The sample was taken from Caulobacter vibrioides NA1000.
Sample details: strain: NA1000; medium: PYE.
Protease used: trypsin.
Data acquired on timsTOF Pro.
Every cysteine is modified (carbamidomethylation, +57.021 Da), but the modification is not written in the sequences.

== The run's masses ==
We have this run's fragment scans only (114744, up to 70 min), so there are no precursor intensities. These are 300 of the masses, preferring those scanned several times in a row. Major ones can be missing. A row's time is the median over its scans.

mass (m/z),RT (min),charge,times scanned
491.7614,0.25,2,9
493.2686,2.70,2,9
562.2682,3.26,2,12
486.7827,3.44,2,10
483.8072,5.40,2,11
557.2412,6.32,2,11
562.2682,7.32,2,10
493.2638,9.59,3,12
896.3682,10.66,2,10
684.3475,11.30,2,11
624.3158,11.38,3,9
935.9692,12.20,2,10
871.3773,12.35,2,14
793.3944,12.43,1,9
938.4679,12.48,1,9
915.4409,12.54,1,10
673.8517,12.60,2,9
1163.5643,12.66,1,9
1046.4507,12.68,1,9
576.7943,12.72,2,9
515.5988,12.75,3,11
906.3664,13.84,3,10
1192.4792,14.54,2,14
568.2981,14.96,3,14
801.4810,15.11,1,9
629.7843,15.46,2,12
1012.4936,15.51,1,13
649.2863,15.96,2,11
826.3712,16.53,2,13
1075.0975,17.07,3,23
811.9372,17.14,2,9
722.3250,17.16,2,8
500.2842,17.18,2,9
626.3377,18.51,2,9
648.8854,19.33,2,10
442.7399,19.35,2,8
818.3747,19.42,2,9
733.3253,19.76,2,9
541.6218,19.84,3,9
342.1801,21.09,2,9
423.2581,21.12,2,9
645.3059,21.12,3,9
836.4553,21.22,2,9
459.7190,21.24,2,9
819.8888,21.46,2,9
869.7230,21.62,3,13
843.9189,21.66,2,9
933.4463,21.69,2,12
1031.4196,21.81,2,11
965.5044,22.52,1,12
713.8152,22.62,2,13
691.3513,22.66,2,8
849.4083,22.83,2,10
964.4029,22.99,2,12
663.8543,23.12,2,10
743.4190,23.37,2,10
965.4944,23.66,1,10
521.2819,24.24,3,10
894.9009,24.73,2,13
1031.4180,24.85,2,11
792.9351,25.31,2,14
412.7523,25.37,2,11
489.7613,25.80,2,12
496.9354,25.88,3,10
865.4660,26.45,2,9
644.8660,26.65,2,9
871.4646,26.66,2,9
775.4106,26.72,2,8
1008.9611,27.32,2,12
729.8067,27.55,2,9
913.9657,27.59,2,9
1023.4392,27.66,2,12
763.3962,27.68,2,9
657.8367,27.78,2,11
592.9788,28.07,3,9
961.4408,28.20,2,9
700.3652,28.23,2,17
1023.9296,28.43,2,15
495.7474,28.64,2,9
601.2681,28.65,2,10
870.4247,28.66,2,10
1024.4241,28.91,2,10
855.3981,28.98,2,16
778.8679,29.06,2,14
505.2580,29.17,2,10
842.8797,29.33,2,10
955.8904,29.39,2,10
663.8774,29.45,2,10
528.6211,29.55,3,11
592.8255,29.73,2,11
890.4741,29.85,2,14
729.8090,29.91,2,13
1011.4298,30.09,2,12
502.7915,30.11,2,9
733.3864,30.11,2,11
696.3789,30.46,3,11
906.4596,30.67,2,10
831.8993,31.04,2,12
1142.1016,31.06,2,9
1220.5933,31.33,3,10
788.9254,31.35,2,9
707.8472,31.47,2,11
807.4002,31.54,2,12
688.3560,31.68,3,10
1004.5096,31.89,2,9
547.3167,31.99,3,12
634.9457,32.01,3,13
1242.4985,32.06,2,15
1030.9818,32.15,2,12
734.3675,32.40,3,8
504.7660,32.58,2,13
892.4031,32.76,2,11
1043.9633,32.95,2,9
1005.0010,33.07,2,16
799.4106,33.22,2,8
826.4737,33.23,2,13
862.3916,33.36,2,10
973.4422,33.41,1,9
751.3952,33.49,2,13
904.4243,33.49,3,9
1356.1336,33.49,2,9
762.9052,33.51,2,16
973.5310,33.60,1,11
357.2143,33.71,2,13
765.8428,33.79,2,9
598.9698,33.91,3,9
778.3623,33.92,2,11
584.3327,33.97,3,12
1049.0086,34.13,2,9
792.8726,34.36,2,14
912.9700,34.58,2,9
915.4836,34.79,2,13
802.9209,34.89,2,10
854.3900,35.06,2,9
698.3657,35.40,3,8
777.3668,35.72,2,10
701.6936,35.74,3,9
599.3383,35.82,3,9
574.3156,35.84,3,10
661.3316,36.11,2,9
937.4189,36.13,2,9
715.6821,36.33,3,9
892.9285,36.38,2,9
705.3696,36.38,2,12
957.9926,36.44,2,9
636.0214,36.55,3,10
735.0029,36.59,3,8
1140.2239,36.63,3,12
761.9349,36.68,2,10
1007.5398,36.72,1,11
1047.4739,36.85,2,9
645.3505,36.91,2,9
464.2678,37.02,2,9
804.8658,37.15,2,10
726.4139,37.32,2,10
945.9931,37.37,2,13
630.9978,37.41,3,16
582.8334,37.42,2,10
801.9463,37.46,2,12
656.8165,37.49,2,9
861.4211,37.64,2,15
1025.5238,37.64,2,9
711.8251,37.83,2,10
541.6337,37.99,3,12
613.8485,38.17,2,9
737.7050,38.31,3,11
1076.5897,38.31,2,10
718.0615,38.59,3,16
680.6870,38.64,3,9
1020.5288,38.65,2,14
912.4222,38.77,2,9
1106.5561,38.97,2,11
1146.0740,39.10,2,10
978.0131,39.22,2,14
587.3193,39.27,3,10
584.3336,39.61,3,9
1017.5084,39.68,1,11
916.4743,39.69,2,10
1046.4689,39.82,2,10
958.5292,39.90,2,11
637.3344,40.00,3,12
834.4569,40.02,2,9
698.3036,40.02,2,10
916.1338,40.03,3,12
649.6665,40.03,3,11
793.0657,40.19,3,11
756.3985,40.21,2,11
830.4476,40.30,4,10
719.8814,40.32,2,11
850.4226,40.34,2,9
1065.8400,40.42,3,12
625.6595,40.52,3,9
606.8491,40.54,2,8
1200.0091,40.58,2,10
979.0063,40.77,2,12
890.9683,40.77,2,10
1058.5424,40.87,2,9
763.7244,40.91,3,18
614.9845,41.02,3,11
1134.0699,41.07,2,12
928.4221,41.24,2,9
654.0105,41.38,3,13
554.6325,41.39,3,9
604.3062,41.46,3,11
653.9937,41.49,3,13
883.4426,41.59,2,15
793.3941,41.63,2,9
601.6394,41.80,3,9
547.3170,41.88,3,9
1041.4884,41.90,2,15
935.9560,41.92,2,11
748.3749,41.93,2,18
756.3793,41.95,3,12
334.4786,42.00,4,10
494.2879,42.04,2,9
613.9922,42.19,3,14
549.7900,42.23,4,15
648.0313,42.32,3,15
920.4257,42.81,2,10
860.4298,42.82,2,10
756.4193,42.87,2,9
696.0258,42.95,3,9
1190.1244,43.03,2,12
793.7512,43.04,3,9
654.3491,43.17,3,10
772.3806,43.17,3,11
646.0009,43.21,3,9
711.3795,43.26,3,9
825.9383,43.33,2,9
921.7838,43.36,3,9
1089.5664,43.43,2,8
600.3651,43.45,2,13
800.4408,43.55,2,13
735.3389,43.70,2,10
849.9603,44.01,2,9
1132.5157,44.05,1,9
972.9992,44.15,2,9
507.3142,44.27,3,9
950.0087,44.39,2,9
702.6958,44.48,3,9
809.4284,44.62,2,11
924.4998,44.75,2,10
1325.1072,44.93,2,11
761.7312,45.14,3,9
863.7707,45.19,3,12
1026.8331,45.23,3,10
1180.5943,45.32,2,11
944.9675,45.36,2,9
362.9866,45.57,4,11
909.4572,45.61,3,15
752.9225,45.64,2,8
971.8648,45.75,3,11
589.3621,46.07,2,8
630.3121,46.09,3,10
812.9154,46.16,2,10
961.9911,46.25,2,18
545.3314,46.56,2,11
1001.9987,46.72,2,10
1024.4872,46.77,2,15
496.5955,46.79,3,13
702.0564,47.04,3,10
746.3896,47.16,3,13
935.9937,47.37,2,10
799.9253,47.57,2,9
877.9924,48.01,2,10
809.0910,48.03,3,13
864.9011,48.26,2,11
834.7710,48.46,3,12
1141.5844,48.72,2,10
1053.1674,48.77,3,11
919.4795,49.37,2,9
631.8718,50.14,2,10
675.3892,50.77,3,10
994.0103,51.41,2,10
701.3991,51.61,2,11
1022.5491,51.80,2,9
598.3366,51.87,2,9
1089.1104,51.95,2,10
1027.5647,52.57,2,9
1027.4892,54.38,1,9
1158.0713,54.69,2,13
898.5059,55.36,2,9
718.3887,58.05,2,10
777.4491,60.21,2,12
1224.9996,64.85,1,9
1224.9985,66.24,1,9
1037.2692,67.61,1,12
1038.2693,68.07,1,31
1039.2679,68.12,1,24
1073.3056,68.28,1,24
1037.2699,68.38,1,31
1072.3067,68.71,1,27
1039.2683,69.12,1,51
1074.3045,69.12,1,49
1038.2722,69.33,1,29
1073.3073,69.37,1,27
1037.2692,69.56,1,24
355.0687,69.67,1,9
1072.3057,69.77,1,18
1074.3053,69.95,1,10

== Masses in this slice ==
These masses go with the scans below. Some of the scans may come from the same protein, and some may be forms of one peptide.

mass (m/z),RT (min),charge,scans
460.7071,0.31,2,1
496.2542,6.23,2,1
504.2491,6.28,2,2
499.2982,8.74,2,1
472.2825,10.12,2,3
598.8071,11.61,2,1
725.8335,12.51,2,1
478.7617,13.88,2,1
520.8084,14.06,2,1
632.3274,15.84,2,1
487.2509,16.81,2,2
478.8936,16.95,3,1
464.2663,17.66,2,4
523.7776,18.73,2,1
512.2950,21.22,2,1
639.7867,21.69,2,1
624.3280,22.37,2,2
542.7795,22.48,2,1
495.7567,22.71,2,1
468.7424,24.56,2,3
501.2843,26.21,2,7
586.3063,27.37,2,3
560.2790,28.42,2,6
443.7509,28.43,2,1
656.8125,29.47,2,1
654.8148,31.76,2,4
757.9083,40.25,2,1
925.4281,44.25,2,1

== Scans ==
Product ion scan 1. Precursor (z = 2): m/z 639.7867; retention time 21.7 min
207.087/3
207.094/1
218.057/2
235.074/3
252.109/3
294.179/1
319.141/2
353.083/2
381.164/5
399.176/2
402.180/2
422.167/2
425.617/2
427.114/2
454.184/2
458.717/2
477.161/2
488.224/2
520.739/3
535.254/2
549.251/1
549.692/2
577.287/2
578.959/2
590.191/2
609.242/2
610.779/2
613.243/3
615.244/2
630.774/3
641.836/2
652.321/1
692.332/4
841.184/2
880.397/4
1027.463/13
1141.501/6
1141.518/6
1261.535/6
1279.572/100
Match: HNFGMARPEGY
Chance of being right: 0.99
Ions assigned: y9 1027.463 | y10 1141.501 | b3-H2O 381.164 | y8 880.397 | y6 692.332 | b9^2 520.739 | b2 252.109 | parent-H2O^2 630.774 | internal-NFG 319.141 | b3 399.176 | b10^2 549.251

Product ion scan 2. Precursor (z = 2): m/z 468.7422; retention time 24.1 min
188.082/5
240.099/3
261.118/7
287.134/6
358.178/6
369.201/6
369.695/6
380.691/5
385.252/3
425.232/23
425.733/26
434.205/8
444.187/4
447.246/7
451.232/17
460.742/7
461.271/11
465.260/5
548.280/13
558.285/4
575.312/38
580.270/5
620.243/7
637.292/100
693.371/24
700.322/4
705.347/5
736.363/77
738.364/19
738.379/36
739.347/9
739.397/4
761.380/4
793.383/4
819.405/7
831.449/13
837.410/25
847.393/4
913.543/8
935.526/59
Match: VTVGEFER
Chance of being right: 0.99
Ions assigned: y5 637.292 | y6 736.363 | y7 837.410 | y3 451.232 | y3-NH3 434.205 | y7-H2O 819.405 | y2-NH3 287.134 | y4 580.270

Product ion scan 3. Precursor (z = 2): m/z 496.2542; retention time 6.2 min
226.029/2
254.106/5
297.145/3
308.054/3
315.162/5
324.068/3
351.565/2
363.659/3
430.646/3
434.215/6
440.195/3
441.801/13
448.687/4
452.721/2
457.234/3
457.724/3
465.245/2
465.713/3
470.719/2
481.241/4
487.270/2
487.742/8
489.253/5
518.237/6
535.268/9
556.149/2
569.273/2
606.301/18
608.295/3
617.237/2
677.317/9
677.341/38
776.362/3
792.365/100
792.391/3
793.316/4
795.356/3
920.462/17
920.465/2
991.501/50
Match: AKDAATQMR
Chance of being right: 0.99
Ions assigned: y7 792.365 | parent 991.501 | y6 677.341 | y5 606.301 | y8 920.462 | y4 535.268 | parent-NH3^2 487.742 | y3 434.215 | y4-NH3 518.237 | b3 315.162 | b5 457.234

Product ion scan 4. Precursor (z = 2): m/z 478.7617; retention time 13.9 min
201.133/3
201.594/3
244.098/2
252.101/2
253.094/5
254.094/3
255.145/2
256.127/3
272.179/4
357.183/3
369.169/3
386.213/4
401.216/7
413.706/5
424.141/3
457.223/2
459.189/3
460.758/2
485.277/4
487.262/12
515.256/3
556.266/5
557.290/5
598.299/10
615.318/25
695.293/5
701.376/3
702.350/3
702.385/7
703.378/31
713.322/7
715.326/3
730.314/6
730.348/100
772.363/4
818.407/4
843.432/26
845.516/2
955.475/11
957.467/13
Match: ILDQSQPR
Chance of being right: 0.99
Ions assigned: y6 730.348 | y7 843.432 | y5 615.318 | y4 487.262 | y5-NH3 598.299 | y6-NH3 713.322 | y7-NH3^2 413.706 | b5 557.290 | y2-NH3 255.145

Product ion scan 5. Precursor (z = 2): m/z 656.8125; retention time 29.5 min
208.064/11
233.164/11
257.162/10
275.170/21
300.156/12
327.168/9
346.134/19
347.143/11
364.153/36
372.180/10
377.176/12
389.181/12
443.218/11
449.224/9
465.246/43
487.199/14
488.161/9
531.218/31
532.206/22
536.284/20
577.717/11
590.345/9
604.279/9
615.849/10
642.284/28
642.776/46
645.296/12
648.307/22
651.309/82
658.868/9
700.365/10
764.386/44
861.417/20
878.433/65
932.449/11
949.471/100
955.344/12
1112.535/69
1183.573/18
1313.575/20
Match: EAYANLDAW(kyn)QK
Chance of being right: 0.90
Ions assigned: y8 949.471 | y5 651.309 | y9 1112.535 | y7 878.433 | y6 764.386 | y3 465.246 | b3 364.153 | b5-H2O 531.218 | parent-NH3^2 648.307 | b5-NH3 532.206 | y2 275.170 | y7-NH3 861.417 | y4 536.284 | b3-H2O 346.134 | y10 1183.573 | internal-LDA 300.156 | b6-NH3 645.296 | y8-NH3 932.449 | y2-H2O 257.162

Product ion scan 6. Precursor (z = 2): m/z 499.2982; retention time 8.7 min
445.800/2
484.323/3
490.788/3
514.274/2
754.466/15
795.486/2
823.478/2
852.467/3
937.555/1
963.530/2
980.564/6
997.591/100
Match: KDNRPLVR
Chance of being right: 0.90
Ions assigned: parent 997.591 | y6 754.466 | parent-NH3^2 490.788 | y7-NH3 852.467 | y4 484.323 | b7 823.478 | b4 514.274 | a7 795.486

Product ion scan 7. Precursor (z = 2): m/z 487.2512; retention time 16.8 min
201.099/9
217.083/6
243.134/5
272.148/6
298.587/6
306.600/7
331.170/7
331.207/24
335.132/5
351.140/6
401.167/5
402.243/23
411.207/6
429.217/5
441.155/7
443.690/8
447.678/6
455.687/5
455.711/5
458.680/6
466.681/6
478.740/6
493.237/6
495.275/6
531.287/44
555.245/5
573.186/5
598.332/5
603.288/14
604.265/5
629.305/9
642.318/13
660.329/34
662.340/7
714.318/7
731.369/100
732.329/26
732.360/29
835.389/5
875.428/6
Match: ELAEEAGVR
Chance of being right: 0.99
Ions assigned: y7 731.369 | y5 531.287 | y6 660.329 | y3 331.207 | y4 402.243 | y6-H2O 642.318 | parent-NH3^2 478.740 | internal-AEEA 401.167 | b2 243.134

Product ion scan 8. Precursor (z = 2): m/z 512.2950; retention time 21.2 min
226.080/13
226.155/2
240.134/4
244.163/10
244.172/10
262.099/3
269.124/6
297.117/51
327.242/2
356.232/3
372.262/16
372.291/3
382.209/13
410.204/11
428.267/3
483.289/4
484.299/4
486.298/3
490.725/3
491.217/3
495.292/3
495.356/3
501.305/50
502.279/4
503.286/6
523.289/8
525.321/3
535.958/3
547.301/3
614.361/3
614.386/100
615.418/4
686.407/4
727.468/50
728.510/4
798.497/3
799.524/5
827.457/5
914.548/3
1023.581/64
Match: AN(-nh3)GALIEKPK
Chance of being right: 0.75
Alternatives: anything else (confidence 0.25)
Ions assigned: y5 614.386 | parent 1023.581 | b4 297.117 | y6 727.468 | y4 501.305 | y3 372.262 | b8-NH3^2 382.209 | b3 226.080 | b5 410.204 | y2 244.163 | b6 523.289 | parent-H2O^2 503.286 | a4 269.124 | y4-H2O 483.289 | y7 798.497 | a6 495.292 | y8^2 428.267 | y2-H2O 226.155

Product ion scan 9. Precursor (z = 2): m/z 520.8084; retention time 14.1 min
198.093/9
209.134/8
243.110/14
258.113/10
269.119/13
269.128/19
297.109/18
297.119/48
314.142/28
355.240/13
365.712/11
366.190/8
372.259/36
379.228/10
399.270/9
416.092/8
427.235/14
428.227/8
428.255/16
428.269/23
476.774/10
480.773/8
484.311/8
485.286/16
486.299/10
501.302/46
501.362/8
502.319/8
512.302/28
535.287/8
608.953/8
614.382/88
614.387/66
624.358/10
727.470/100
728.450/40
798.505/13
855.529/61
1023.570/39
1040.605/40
Match: ANGALIEKPK
Chance of being right: 0.99
Ions assigned: y6 727.470 | y5 614.387 | y8 855.529 | b4-NH3 297.119 | y4 501.302 | parent 1040.605 | y3 372.259 | parent-NH3^2 512.302 | b4 314.142 | y8^2 428.269 | y9^2 485.286 | b3 243.110 | b5 427.235 | y3-NH3 355.240 | y7 798.505 | y9-NH3^2 476.774 | internal-LIEK 484.311

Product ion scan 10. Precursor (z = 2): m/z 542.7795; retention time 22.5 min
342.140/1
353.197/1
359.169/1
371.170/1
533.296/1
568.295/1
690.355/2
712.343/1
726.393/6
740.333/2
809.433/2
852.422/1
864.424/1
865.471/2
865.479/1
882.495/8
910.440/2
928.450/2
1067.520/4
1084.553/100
Match: SDRFYAIGR
Chance of being right: 0.99
Ions assigned: parent 1084.553 | y7 882.495 | y6 726.393 | b8 910.440 | b6 740.333 | y7-NH3 865.471 | b3 359.169 | a6 712.343 | b3-NH3 342.140

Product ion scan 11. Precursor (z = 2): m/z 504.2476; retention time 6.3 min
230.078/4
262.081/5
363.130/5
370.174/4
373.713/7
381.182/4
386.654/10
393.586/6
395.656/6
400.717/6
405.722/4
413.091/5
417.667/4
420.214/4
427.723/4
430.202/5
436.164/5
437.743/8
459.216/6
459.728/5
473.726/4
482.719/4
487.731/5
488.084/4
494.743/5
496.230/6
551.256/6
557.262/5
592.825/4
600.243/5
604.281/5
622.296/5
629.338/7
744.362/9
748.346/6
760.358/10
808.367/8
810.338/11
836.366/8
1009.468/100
Against scan 3, the neutral mass is about 15.99 Da heavier. Shifted by that mass: scan 3's y4 to 551.256, y5 to 622.296, y7 to 808.367.
Match: AKDAATQM(ox)R
Chance of being right: 0.90
Ions assigned: y7-CH4SO 744.362 | y7 808.367 | y6-CH4SO 629.338 | y4 551.256 | y5-H2O 604.281 | y5 622.296 | y8-H2O^2 459.728

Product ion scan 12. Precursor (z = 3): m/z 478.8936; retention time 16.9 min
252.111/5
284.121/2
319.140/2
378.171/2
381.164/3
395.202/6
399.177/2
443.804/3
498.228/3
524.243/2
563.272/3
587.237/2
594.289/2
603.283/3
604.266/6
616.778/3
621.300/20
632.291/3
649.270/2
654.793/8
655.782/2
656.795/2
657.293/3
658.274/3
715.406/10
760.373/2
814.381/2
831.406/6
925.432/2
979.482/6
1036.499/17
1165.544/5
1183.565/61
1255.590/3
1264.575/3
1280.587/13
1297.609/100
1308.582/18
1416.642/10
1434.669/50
Against scan 1, the neutral mass is about 156.10 Da heavier. Shared peaks include scan 1's b2 and b3. Moved by the same mass: scan 1's y8 to 1036.499 (y9 here), y9 to 1183.565 (y10 here), y10 to 1297.609 (y11 here).
Match: HNFGMARPEGYR
Chance of being right: 0.99
Ions assigned: y11 1297.609 | y10 1183.565 | parent 1434.669 | y5 621.300 | y9 1036.499 | y11-NH3 1280.587 | y7-NH3 831.406 | y5-NH3 604.266 | y8 979.482 | y3 395.202 | y10-H2O 1165.544 | b2 252.111 | b6 658.274 | y5-H2O 603.283 | b3-H2O 381.164 | b3 399.177 | y3-NH3 378.171 | y4 524.243 | b5 587.237 | y6-NH3 760.373 | b7 814.381 | internal-NFG 319.140

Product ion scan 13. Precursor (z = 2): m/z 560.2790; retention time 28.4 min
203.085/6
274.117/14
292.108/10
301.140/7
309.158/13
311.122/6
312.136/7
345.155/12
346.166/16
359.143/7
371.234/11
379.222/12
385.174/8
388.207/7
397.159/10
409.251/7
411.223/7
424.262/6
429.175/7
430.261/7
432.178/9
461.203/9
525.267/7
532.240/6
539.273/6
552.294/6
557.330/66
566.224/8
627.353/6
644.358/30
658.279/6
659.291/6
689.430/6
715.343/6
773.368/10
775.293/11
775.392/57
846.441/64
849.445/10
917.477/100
Match: AMAAMSPAELK
Chance of being right: 0.99
Ions assigned: y9 917.477 | y5 557.330 | y8 846.441 | y7 775.392 | y6 644.358 | b3 274.117 | b4 345.155 | y3-H2O 371.234 | internal-SPAE 385.174 | internal-PAEL 411.223 | y7^2 388.207 | b2 203.085

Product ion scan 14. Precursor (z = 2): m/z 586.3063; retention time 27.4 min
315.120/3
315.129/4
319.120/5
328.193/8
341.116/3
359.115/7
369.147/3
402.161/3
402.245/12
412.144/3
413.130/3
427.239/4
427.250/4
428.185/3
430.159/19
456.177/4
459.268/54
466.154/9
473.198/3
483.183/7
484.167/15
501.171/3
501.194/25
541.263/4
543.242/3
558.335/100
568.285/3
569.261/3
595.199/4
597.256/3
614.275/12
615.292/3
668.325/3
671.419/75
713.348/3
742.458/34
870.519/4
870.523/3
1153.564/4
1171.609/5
Match: ADDQAIVGGLGR
Chance of being right: 0.99
Ions assigned: y6 558.335 | y7 671.419 | y5 459.268 | y8 742.458 | b5 501.194 | b4 430.159 | b5-NH3 484.167 | b6 614.275 | y4 402.245 | y3-NH3 328.193 | b5-H2O 483.183 | parent 1171.609 | y9-NH3^2 427.250 | y9 870.519 | internal-DQA 315.129 | a4 402.161 | b4-NH3 413.130 | a5 473.198 | b6-NH3 597.256 | b4-H2O 412.144 | b7 713.348

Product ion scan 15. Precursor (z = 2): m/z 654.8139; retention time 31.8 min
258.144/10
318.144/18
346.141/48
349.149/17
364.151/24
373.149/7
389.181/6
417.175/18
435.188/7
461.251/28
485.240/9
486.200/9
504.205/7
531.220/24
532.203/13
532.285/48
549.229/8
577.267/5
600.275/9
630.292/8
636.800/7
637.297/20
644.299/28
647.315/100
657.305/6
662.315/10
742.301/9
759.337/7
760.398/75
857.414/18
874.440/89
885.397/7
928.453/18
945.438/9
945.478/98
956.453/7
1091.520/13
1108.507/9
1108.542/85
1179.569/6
Against scan 5, the neutral mass is about 4.00 Da lighter. Recurring here: scan 5's b3. Shifted by that mass: scan 5's y3 to 461.251, y4 to 532.285, y5 to 647.315, y6 to 760.398, y7 to 874.440.
Match: EAYANLDAWQK
Chance of being right: 0.99
Ions assigned: y5 647.315 | y8 945.478 | y7 874.440 | y9 1108.542 | y6 760.398 | b3-H2O 346.141 | y4 532.285 | y3 461.251 | b6-H2O 644.299 | b3 364.151 | b5-H2O 531.220 | b4-H2O 417.175 | y8-NH3 928.453 | y7-NH3 857.414 | internal-YAN 349.149 | y9-NH3 1091.520 | b5-NH3 532.203 | y2-NH3 258.144 | b6 662.315 | y5-NH3 630.292 | b5 549.229 | b7-H2O 759.337 | b4 435.188 | internal-DAW 373.149 | y10 1179.569

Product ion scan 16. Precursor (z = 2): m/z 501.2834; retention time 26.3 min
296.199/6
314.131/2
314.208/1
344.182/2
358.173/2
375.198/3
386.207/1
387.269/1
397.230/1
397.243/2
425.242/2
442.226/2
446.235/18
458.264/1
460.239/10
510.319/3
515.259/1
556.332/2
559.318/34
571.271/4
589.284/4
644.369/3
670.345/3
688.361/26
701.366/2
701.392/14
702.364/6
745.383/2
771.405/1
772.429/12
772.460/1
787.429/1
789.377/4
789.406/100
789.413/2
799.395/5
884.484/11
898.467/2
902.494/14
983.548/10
Match: VLTELAEAR
Chance of being right: 0.99
Ions assigned: y5 559.318 | y6 688.361 | y4 446.235 | y8 902.494 | y8-H2O 884.484 | b3-H2O 296.199 | y6-H2O 670.345 | y3 375.198 | b4-H2O 425.242 | b5 556.332 | y7 789.413 | y3-NH3 358.173 | internal-LTE 344.182 | y7-H2O 771.405 | y7-H2O^2 386.207 | b3 314.208
Further peaks fit a co-eluting peptide: DLAGGEAVIR, charge 2, m/z 500.77; its peaks: y3 387.269 | y6 644.369 | y7 701.392 | y8 772.429

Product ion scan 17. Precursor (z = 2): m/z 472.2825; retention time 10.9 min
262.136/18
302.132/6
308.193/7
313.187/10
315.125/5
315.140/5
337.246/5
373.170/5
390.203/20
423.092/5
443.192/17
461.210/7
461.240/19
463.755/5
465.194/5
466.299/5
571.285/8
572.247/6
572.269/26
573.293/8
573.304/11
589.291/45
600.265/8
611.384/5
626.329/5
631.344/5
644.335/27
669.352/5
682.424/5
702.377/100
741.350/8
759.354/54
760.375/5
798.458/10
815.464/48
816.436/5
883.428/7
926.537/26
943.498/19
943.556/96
Match: KLIQAGADK
Chance of being right: 0.99
Ions assigned: y7 702.377 | parent 943.556 | y8 815.464 | y6 589.291 | y6-NH3 572.269 | y4 390.203 | y5 461.240 | y2 262.136 | internal-IQA 313.187 | y6-H2O 571.285 | b4-NH3 466.299 | b7 682.424 | y4-NH3 373.170 | b6 611.384

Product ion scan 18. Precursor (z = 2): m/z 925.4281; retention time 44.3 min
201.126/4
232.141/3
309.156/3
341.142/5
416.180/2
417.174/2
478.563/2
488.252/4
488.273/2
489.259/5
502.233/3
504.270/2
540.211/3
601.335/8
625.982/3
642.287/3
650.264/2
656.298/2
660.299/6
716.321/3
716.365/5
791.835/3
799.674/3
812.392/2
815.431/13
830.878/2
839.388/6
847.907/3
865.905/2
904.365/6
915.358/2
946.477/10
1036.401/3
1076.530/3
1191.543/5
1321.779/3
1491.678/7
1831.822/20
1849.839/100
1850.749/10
Match: ATGEGPFDEMVDLGAGAGR
Chance of being right: 0.99
Ions assigned: parent 1849.839 | y9 815.431 | y10 946.477 | y7 601.335 | y15 1491.678 | b9 904.365 | b7 660.299 | y17^2 839.388 | y8 716.365 | b4-H2O 341.142 | y6 488.252 | y2 232.141 | b7-H2O 642.287 | y17-NH3^2 830.878 | internal-GPFD 417.174 | b5 416.180

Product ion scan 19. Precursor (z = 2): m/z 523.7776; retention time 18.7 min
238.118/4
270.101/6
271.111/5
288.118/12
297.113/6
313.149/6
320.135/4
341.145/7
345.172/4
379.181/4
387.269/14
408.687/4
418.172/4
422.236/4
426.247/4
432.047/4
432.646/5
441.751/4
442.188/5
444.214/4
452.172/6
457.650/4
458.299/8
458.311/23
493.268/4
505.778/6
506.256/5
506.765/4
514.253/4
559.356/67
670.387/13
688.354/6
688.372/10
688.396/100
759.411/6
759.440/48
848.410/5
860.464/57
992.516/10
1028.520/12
Match: GETAETAVIR
Chance of being right: 0.99
Ions assigned: y6 688.396 | y5 559.356 | y7 759.440 | y4 458.311 | y3 387.269 | y6-H2O 670.387 | b3 288.118 | b4-H2O 341.145 | y8-NH3^2 422.236

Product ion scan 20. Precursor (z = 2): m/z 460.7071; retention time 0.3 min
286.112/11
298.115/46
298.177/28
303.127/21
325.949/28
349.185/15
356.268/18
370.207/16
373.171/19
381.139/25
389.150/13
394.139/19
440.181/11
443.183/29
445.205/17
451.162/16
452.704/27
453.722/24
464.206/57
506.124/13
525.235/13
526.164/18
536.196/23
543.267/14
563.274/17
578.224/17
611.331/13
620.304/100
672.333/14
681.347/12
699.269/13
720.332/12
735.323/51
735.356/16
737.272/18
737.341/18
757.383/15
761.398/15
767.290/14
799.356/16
Match: no confident match

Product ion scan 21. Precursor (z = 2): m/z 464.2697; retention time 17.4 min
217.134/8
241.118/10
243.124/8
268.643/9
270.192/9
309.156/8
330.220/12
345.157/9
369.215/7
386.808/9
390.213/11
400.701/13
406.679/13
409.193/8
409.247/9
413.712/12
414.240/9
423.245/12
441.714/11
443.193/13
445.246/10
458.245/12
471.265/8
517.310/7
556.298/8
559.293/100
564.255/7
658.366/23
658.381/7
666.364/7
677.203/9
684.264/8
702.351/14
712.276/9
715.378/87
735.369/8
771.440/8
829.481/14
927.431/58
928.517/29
Match: VIGVNGAAAR
Chance of being right: 0.90
Ions assigned: y6 559.293 | y8 715.378 | y7 658.366 | y5 445.246

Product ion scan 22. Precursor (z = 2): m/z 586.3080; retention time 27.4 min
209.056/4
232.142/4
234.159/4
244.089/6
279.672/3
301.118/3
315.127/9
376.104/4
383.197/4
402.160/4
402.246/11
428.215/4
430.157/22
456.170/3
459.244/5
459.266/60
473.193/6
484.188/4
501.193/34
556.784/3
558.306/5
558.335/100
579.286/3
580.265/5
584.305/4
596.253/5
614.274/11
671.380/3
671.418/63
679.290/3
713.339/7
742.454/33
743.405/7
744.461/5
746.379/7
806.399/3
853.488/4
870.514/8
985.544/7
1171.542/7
Same precursor as scan 14 and at about the same time. The peaks in common include that scan's b6, b7, y4, y5, y6, y7, y8 and y9.
Match: ADDQAIVGGLGR
Chance of being right: 0.99
Ions assigned: y6 558.335 | y7 671.418 | y5 459.266 | b5 501.193 | y8 742.454 | b4 430.157 | b6 614.274 | y4 402.246 | internal-DQA 315.127 | y9 870.514 | y10 985.544 | b7 713.339 | y9-NH3 853.488 | a4 402.160 | y2 232.142 | internal-DQAI 428.215 | y6^2 279.672

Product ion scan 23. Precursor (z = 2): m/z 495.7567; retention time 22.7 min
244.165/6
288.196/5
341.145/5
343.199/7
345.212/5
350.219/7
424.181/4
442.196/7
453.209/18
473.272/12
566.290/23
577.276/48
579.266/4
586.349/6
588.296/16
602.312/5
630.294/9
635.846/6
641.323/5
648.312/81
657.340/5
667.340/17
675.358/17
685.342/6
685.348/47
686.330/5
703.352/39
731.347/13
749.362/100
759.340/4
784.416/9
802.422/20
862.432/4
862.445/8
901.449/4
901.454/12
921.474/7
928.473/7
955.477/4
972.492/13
Match: AGLTACELR
Chance of being right: 0.99
Ions assigned: y6 749.362 | y5 648.312 | y4 577.276 | y6-H2O 731.347 | y8-H2O 901.454 | y7 862.445 | b4 343.199
Further peaks fit a co-eluting peptide: TDVHIHVPDGATPK, charge 3, m/z 496.26; its peaks: y2 244.165 | y3 345.212 | b4 453.209 | y5 473.272 | b5 566.290 | y6 588.296 | y7 685.348 | b6 703.352 | y8 784.416 | b7 802.422 | y9 921.474

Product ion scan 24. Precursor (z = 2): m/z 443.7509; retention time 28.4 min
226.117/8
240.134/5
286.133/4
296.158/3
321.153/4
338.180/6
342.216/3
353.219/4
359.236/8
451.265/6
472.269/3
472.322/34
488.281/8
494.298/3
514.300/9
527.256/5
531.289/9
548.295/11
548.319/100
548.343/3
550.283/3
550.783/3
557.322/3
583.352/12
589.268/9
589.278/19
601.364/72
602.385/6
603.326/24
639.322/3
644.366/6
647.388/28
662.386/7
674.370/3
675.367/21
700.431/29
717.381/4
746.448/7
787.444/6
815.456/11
Match: ADVELLAR
Chance of being right: 0.99
Ions assigned: y5 601.364 | y4 472.322 | y6 700.431 | y5-H2O 583.352 | y7 815.456 | y3 359.236 | y3-NH3 342.216

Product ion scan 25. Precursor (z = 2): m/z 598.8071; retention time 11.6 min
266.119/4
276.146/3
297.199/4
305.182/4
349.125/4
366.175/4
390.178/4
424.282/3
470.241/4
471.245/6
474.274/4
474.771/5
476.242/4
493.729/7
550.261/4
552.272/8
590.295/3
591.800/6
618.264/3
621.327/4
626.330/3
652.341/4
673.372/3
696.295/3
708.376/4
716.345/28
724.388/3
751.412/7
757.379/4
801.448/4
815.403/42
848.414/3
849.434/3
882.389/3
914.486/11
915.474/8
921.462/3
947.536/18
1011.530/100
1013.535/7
Match: GQPVVVM(ox)GHEK
Chance of being right: 0.99
Ions assigned: y9 1011.530 | y7 815.403 | y6 716.345 | y9-CH4SO 947.536 | y8 914.486 | y7-CH4SO 751.412 | b3-NH3 266.119 | y4 470.241 | y6-CH4SO 652.341 | parent-NH3^2 590.295 | b9 921.462

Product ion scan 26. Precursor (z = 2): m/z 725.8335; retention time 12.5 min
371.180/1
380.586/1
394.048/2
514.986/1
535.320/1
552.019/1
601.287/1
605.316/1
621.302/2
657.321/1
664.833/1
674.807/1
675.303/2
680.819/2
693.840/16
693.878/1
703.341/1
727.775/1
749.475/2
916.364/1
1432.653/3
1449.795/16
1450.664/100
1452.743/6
Match: HNFGM(ox)ARPEGYR
Chance of being right: 0.60
Alternatives: anything else (confidence 0.40)
Ions assigned: parent 1450.664 | parent-CH4SO^2 693.840 | y5 621.302 | a3 371.180

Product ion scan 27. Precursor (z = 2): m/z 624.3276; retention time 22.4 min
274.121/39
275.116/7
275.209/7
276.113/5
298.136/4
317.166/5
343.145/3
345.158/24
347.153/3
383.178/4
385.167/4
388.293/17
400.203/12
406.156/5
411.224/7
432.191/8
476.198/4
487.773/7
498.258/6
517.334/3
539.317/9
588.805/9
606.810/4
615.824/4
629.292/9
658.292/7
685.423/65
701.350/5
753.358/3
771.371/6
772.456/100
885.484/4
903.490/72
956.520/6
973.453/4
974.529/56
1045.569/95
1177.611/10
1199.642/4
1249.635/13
Compared with scan 13, the neutral mass is about 128.10 Da heavier. The peaks in common include that scan's b3 and b4. Moved by the same mass: scan 13's y5 to 685.423 (y6 here), y6 to 772.456 (y7 here), y7 to 903.490 (y8 here), y8 to 974.529 (y9 here), y9 to 1045.569 (y10 here).
Match: AMAAMSPAELKK
Chance of being right: 0.99
Ions assigned: y7 772.456 | y10 1045.569 | y8 903.490 | y6 685.423 | y9 974.529 | b3 274.121 | b4 345.158 | y3 388.293 | y11^2 588.805 | internal-PAELK 539.317 | internal-PAEL 411.224 | y2 275.209 | y9^2 487.773 | y9-H2O 956.520 | a4 317.166 | b10 973.453 | b5 476.198 | internal-PAE 298.136 | parent-NH3^2 615.824 | y8-H2O 885.484 | y4 517.334

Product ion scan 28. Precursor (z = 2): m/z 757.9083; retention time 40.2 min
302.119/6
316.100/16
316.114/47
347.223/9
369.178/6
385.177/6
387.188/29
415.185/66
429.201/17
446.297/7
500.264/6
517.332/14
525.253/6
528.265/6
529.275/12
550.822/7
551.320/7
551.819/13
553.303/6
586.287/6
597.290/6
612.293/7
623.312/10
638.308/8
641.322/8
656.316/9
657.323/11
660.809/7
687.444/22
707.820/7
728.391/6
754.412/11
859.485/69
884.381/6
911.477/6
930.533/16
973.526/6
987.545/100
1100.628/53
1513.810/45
Match: ADEVIGAGDGLAVLSK
Chance of being right: 0.99
Ions assigned: y11 987.545 | y9 859.485 | b4 415.185 | y12 1100.628 | b3 316.114 | a4 387.188 | y7 687.444 | y10 930.533 | y5 517.332 | b7 656.316 | y3 347.223 | b7-H2O 638.308 | y12^2 iso1 551.320 | y4 446.297 | y12^2 550.822 | b5 528.265

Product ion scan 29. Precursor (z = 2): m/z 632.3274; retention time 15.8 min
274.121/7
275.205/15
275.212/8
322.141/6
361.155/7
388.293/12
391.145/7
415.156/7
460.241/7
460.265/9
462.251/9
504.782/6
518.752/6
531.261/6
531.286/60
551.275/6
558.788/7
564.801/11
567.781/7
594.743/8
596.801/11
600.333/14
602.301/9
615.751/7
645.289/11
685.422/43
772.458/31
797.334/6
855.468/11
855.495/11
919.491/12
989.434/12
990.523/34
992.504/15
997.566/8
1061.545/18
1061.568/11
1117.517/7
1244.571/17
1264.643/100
Relative to scan 27, this peptide measures about 16.00 Da heavier. Recurring here: scan 27's b3, y2, y3, y6 and y7. Shifted by that mass, divided by the ion's charge: scan 27's b10 to 989.434, y8 to 919.491, y9 to 990.523, y10 to 1061.568, y11^2 to 596.801.
Match: AMAAM(ox)SPAELKK
Chance of being right: 0.99
Ions assigned: y10^2 531.286 | y6 685.422 | y9 990.523 | y7 772.458 | y2 275.205 | y3 388.293 | b10 989.434 | y8 919.491 | y11^2 596.801 | y10 1061.568 | y8-CH4SO 855.495 | y10-CH4SO 997.566 | b3 274.121 | y8^2 460.241 | b11 1117.517

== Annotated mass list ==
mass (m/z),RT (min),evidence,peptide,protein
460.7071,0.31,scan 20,unknown,-
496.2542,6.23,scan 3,AKDAATQMR,accA
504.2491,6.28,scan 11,AKDAATQM(ox)R,accA
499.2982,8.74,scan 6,KDNRPLVR,aroK
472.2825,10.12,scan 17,KLIQAGADK,Potassium channel protein (A0A0H3CA15)
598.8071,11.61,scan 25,GQPVVVM(ox)GHEK,accA
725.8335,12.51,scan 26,HNFGM(ox)ARPEGYR (uncertain),"accA, if the peptide is right"
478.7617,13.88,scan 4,ILDQSQPR,ArsR family/SAM-dependent transcriptional regulator (A0A0H3C9V6)
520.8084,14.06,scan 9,ANGALIEKPK,Potassium channel protein (A0A0H3CA15)
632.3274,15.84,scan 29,AMAAM(ox)SPAELKK,accA
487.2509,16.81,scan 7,ELAEEAGVR,"Phosphohydrolase, MutT-nudix family (A0A0H3C5V5)"
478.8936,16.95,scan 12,HNFGMARPEGYR,accA
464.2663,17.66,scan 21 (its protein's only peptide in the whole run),VIGVNGAAAR,panD (rests on one peptide)
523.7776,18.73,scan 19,GETAETAVIR,"Phosphohydrolase, MutT-nudix family (A0A0H3C5V5)"
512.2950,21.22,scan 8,AN(-nh3)GALIEKPK (uncertain),"Potassium channel protein (A0A0H3CA15), if the peptide is right"
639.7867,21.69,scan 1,HNFGMARPEGY,accA
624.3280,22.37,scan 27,AMAAMSPAELKK,accA
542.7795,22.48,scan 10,SDRFYAIGR,accA
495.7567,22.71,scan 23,AGLTACELR,ArsR family/SAM-dependent transcriptional regulator (A0A0H3C9V6)
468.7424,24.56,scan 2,VTVGEFER,Potassium channel protein (A0A0H3CA15)
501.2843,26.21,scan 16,VLTELAEAR,aroK
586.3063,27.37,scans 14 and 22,ADDQAIVGGLGR,accA
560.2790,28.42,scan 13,AMAAMSPAELK,accA
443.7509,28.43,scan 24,ADVELLAR,aroK
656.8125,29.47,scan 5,EAYANLDAW(kyn)QK,accA
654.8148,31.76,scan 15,EAYANLDAWQK,accA
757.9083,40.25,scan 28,ADEVIGAGDGLAVLSK,Potassium channel protein (A0A0H3CA15)
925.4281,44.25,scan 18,ATGEGPFDEMVDLGAGAGR,ArsR family/SAM-dependent transcriptional regulator (A0A0H3C9V6)

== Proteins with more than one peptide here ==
- Scans 1, 3, 5, 10, 11, 12, 13, 14, 15, 22, 25, 27 and 29: 9 peptides of Acetyl-coenzyme A carboxylase carboxyl transferase subunit alpha (accA, B8H2N7). These scans cover residues 51-61, 94-105, 108-118, 128-139, 242-250, 294-305 and 308-316 of its 320 residues. Scan 26 may belong here too.
- Scans 2, 9, 17 and 28: 4 peptides of Potassium channel protein (CCNA_01688, A0A0H3CA15). These scans cover residues 224-232, 292-299 and 311-336 of its 347 residues. Scan 8 may belong here too.
- Scans 4, 18 and 23: 3 peptides of ArsR family/SAM-dependent transcriptional regulator (CCNA_02225, A0A0H3C9V6). These scans cover residues 40-47, 147-165 and 197-205 of its 325 residues.
- Scans 6, 16 and 24: 3 peptides of Shikimate kinase (aroK, B8H331). These scans cover residues 132-139, 144-151 and 158-166 of its 200 residues.
- Scans 7 and 19: 2 peptides of Phosphohydrolase, MutT-nudix family (CCNA_00423, A0A0H3C5V5). These scans cover residues 61-79 of its 156 residues.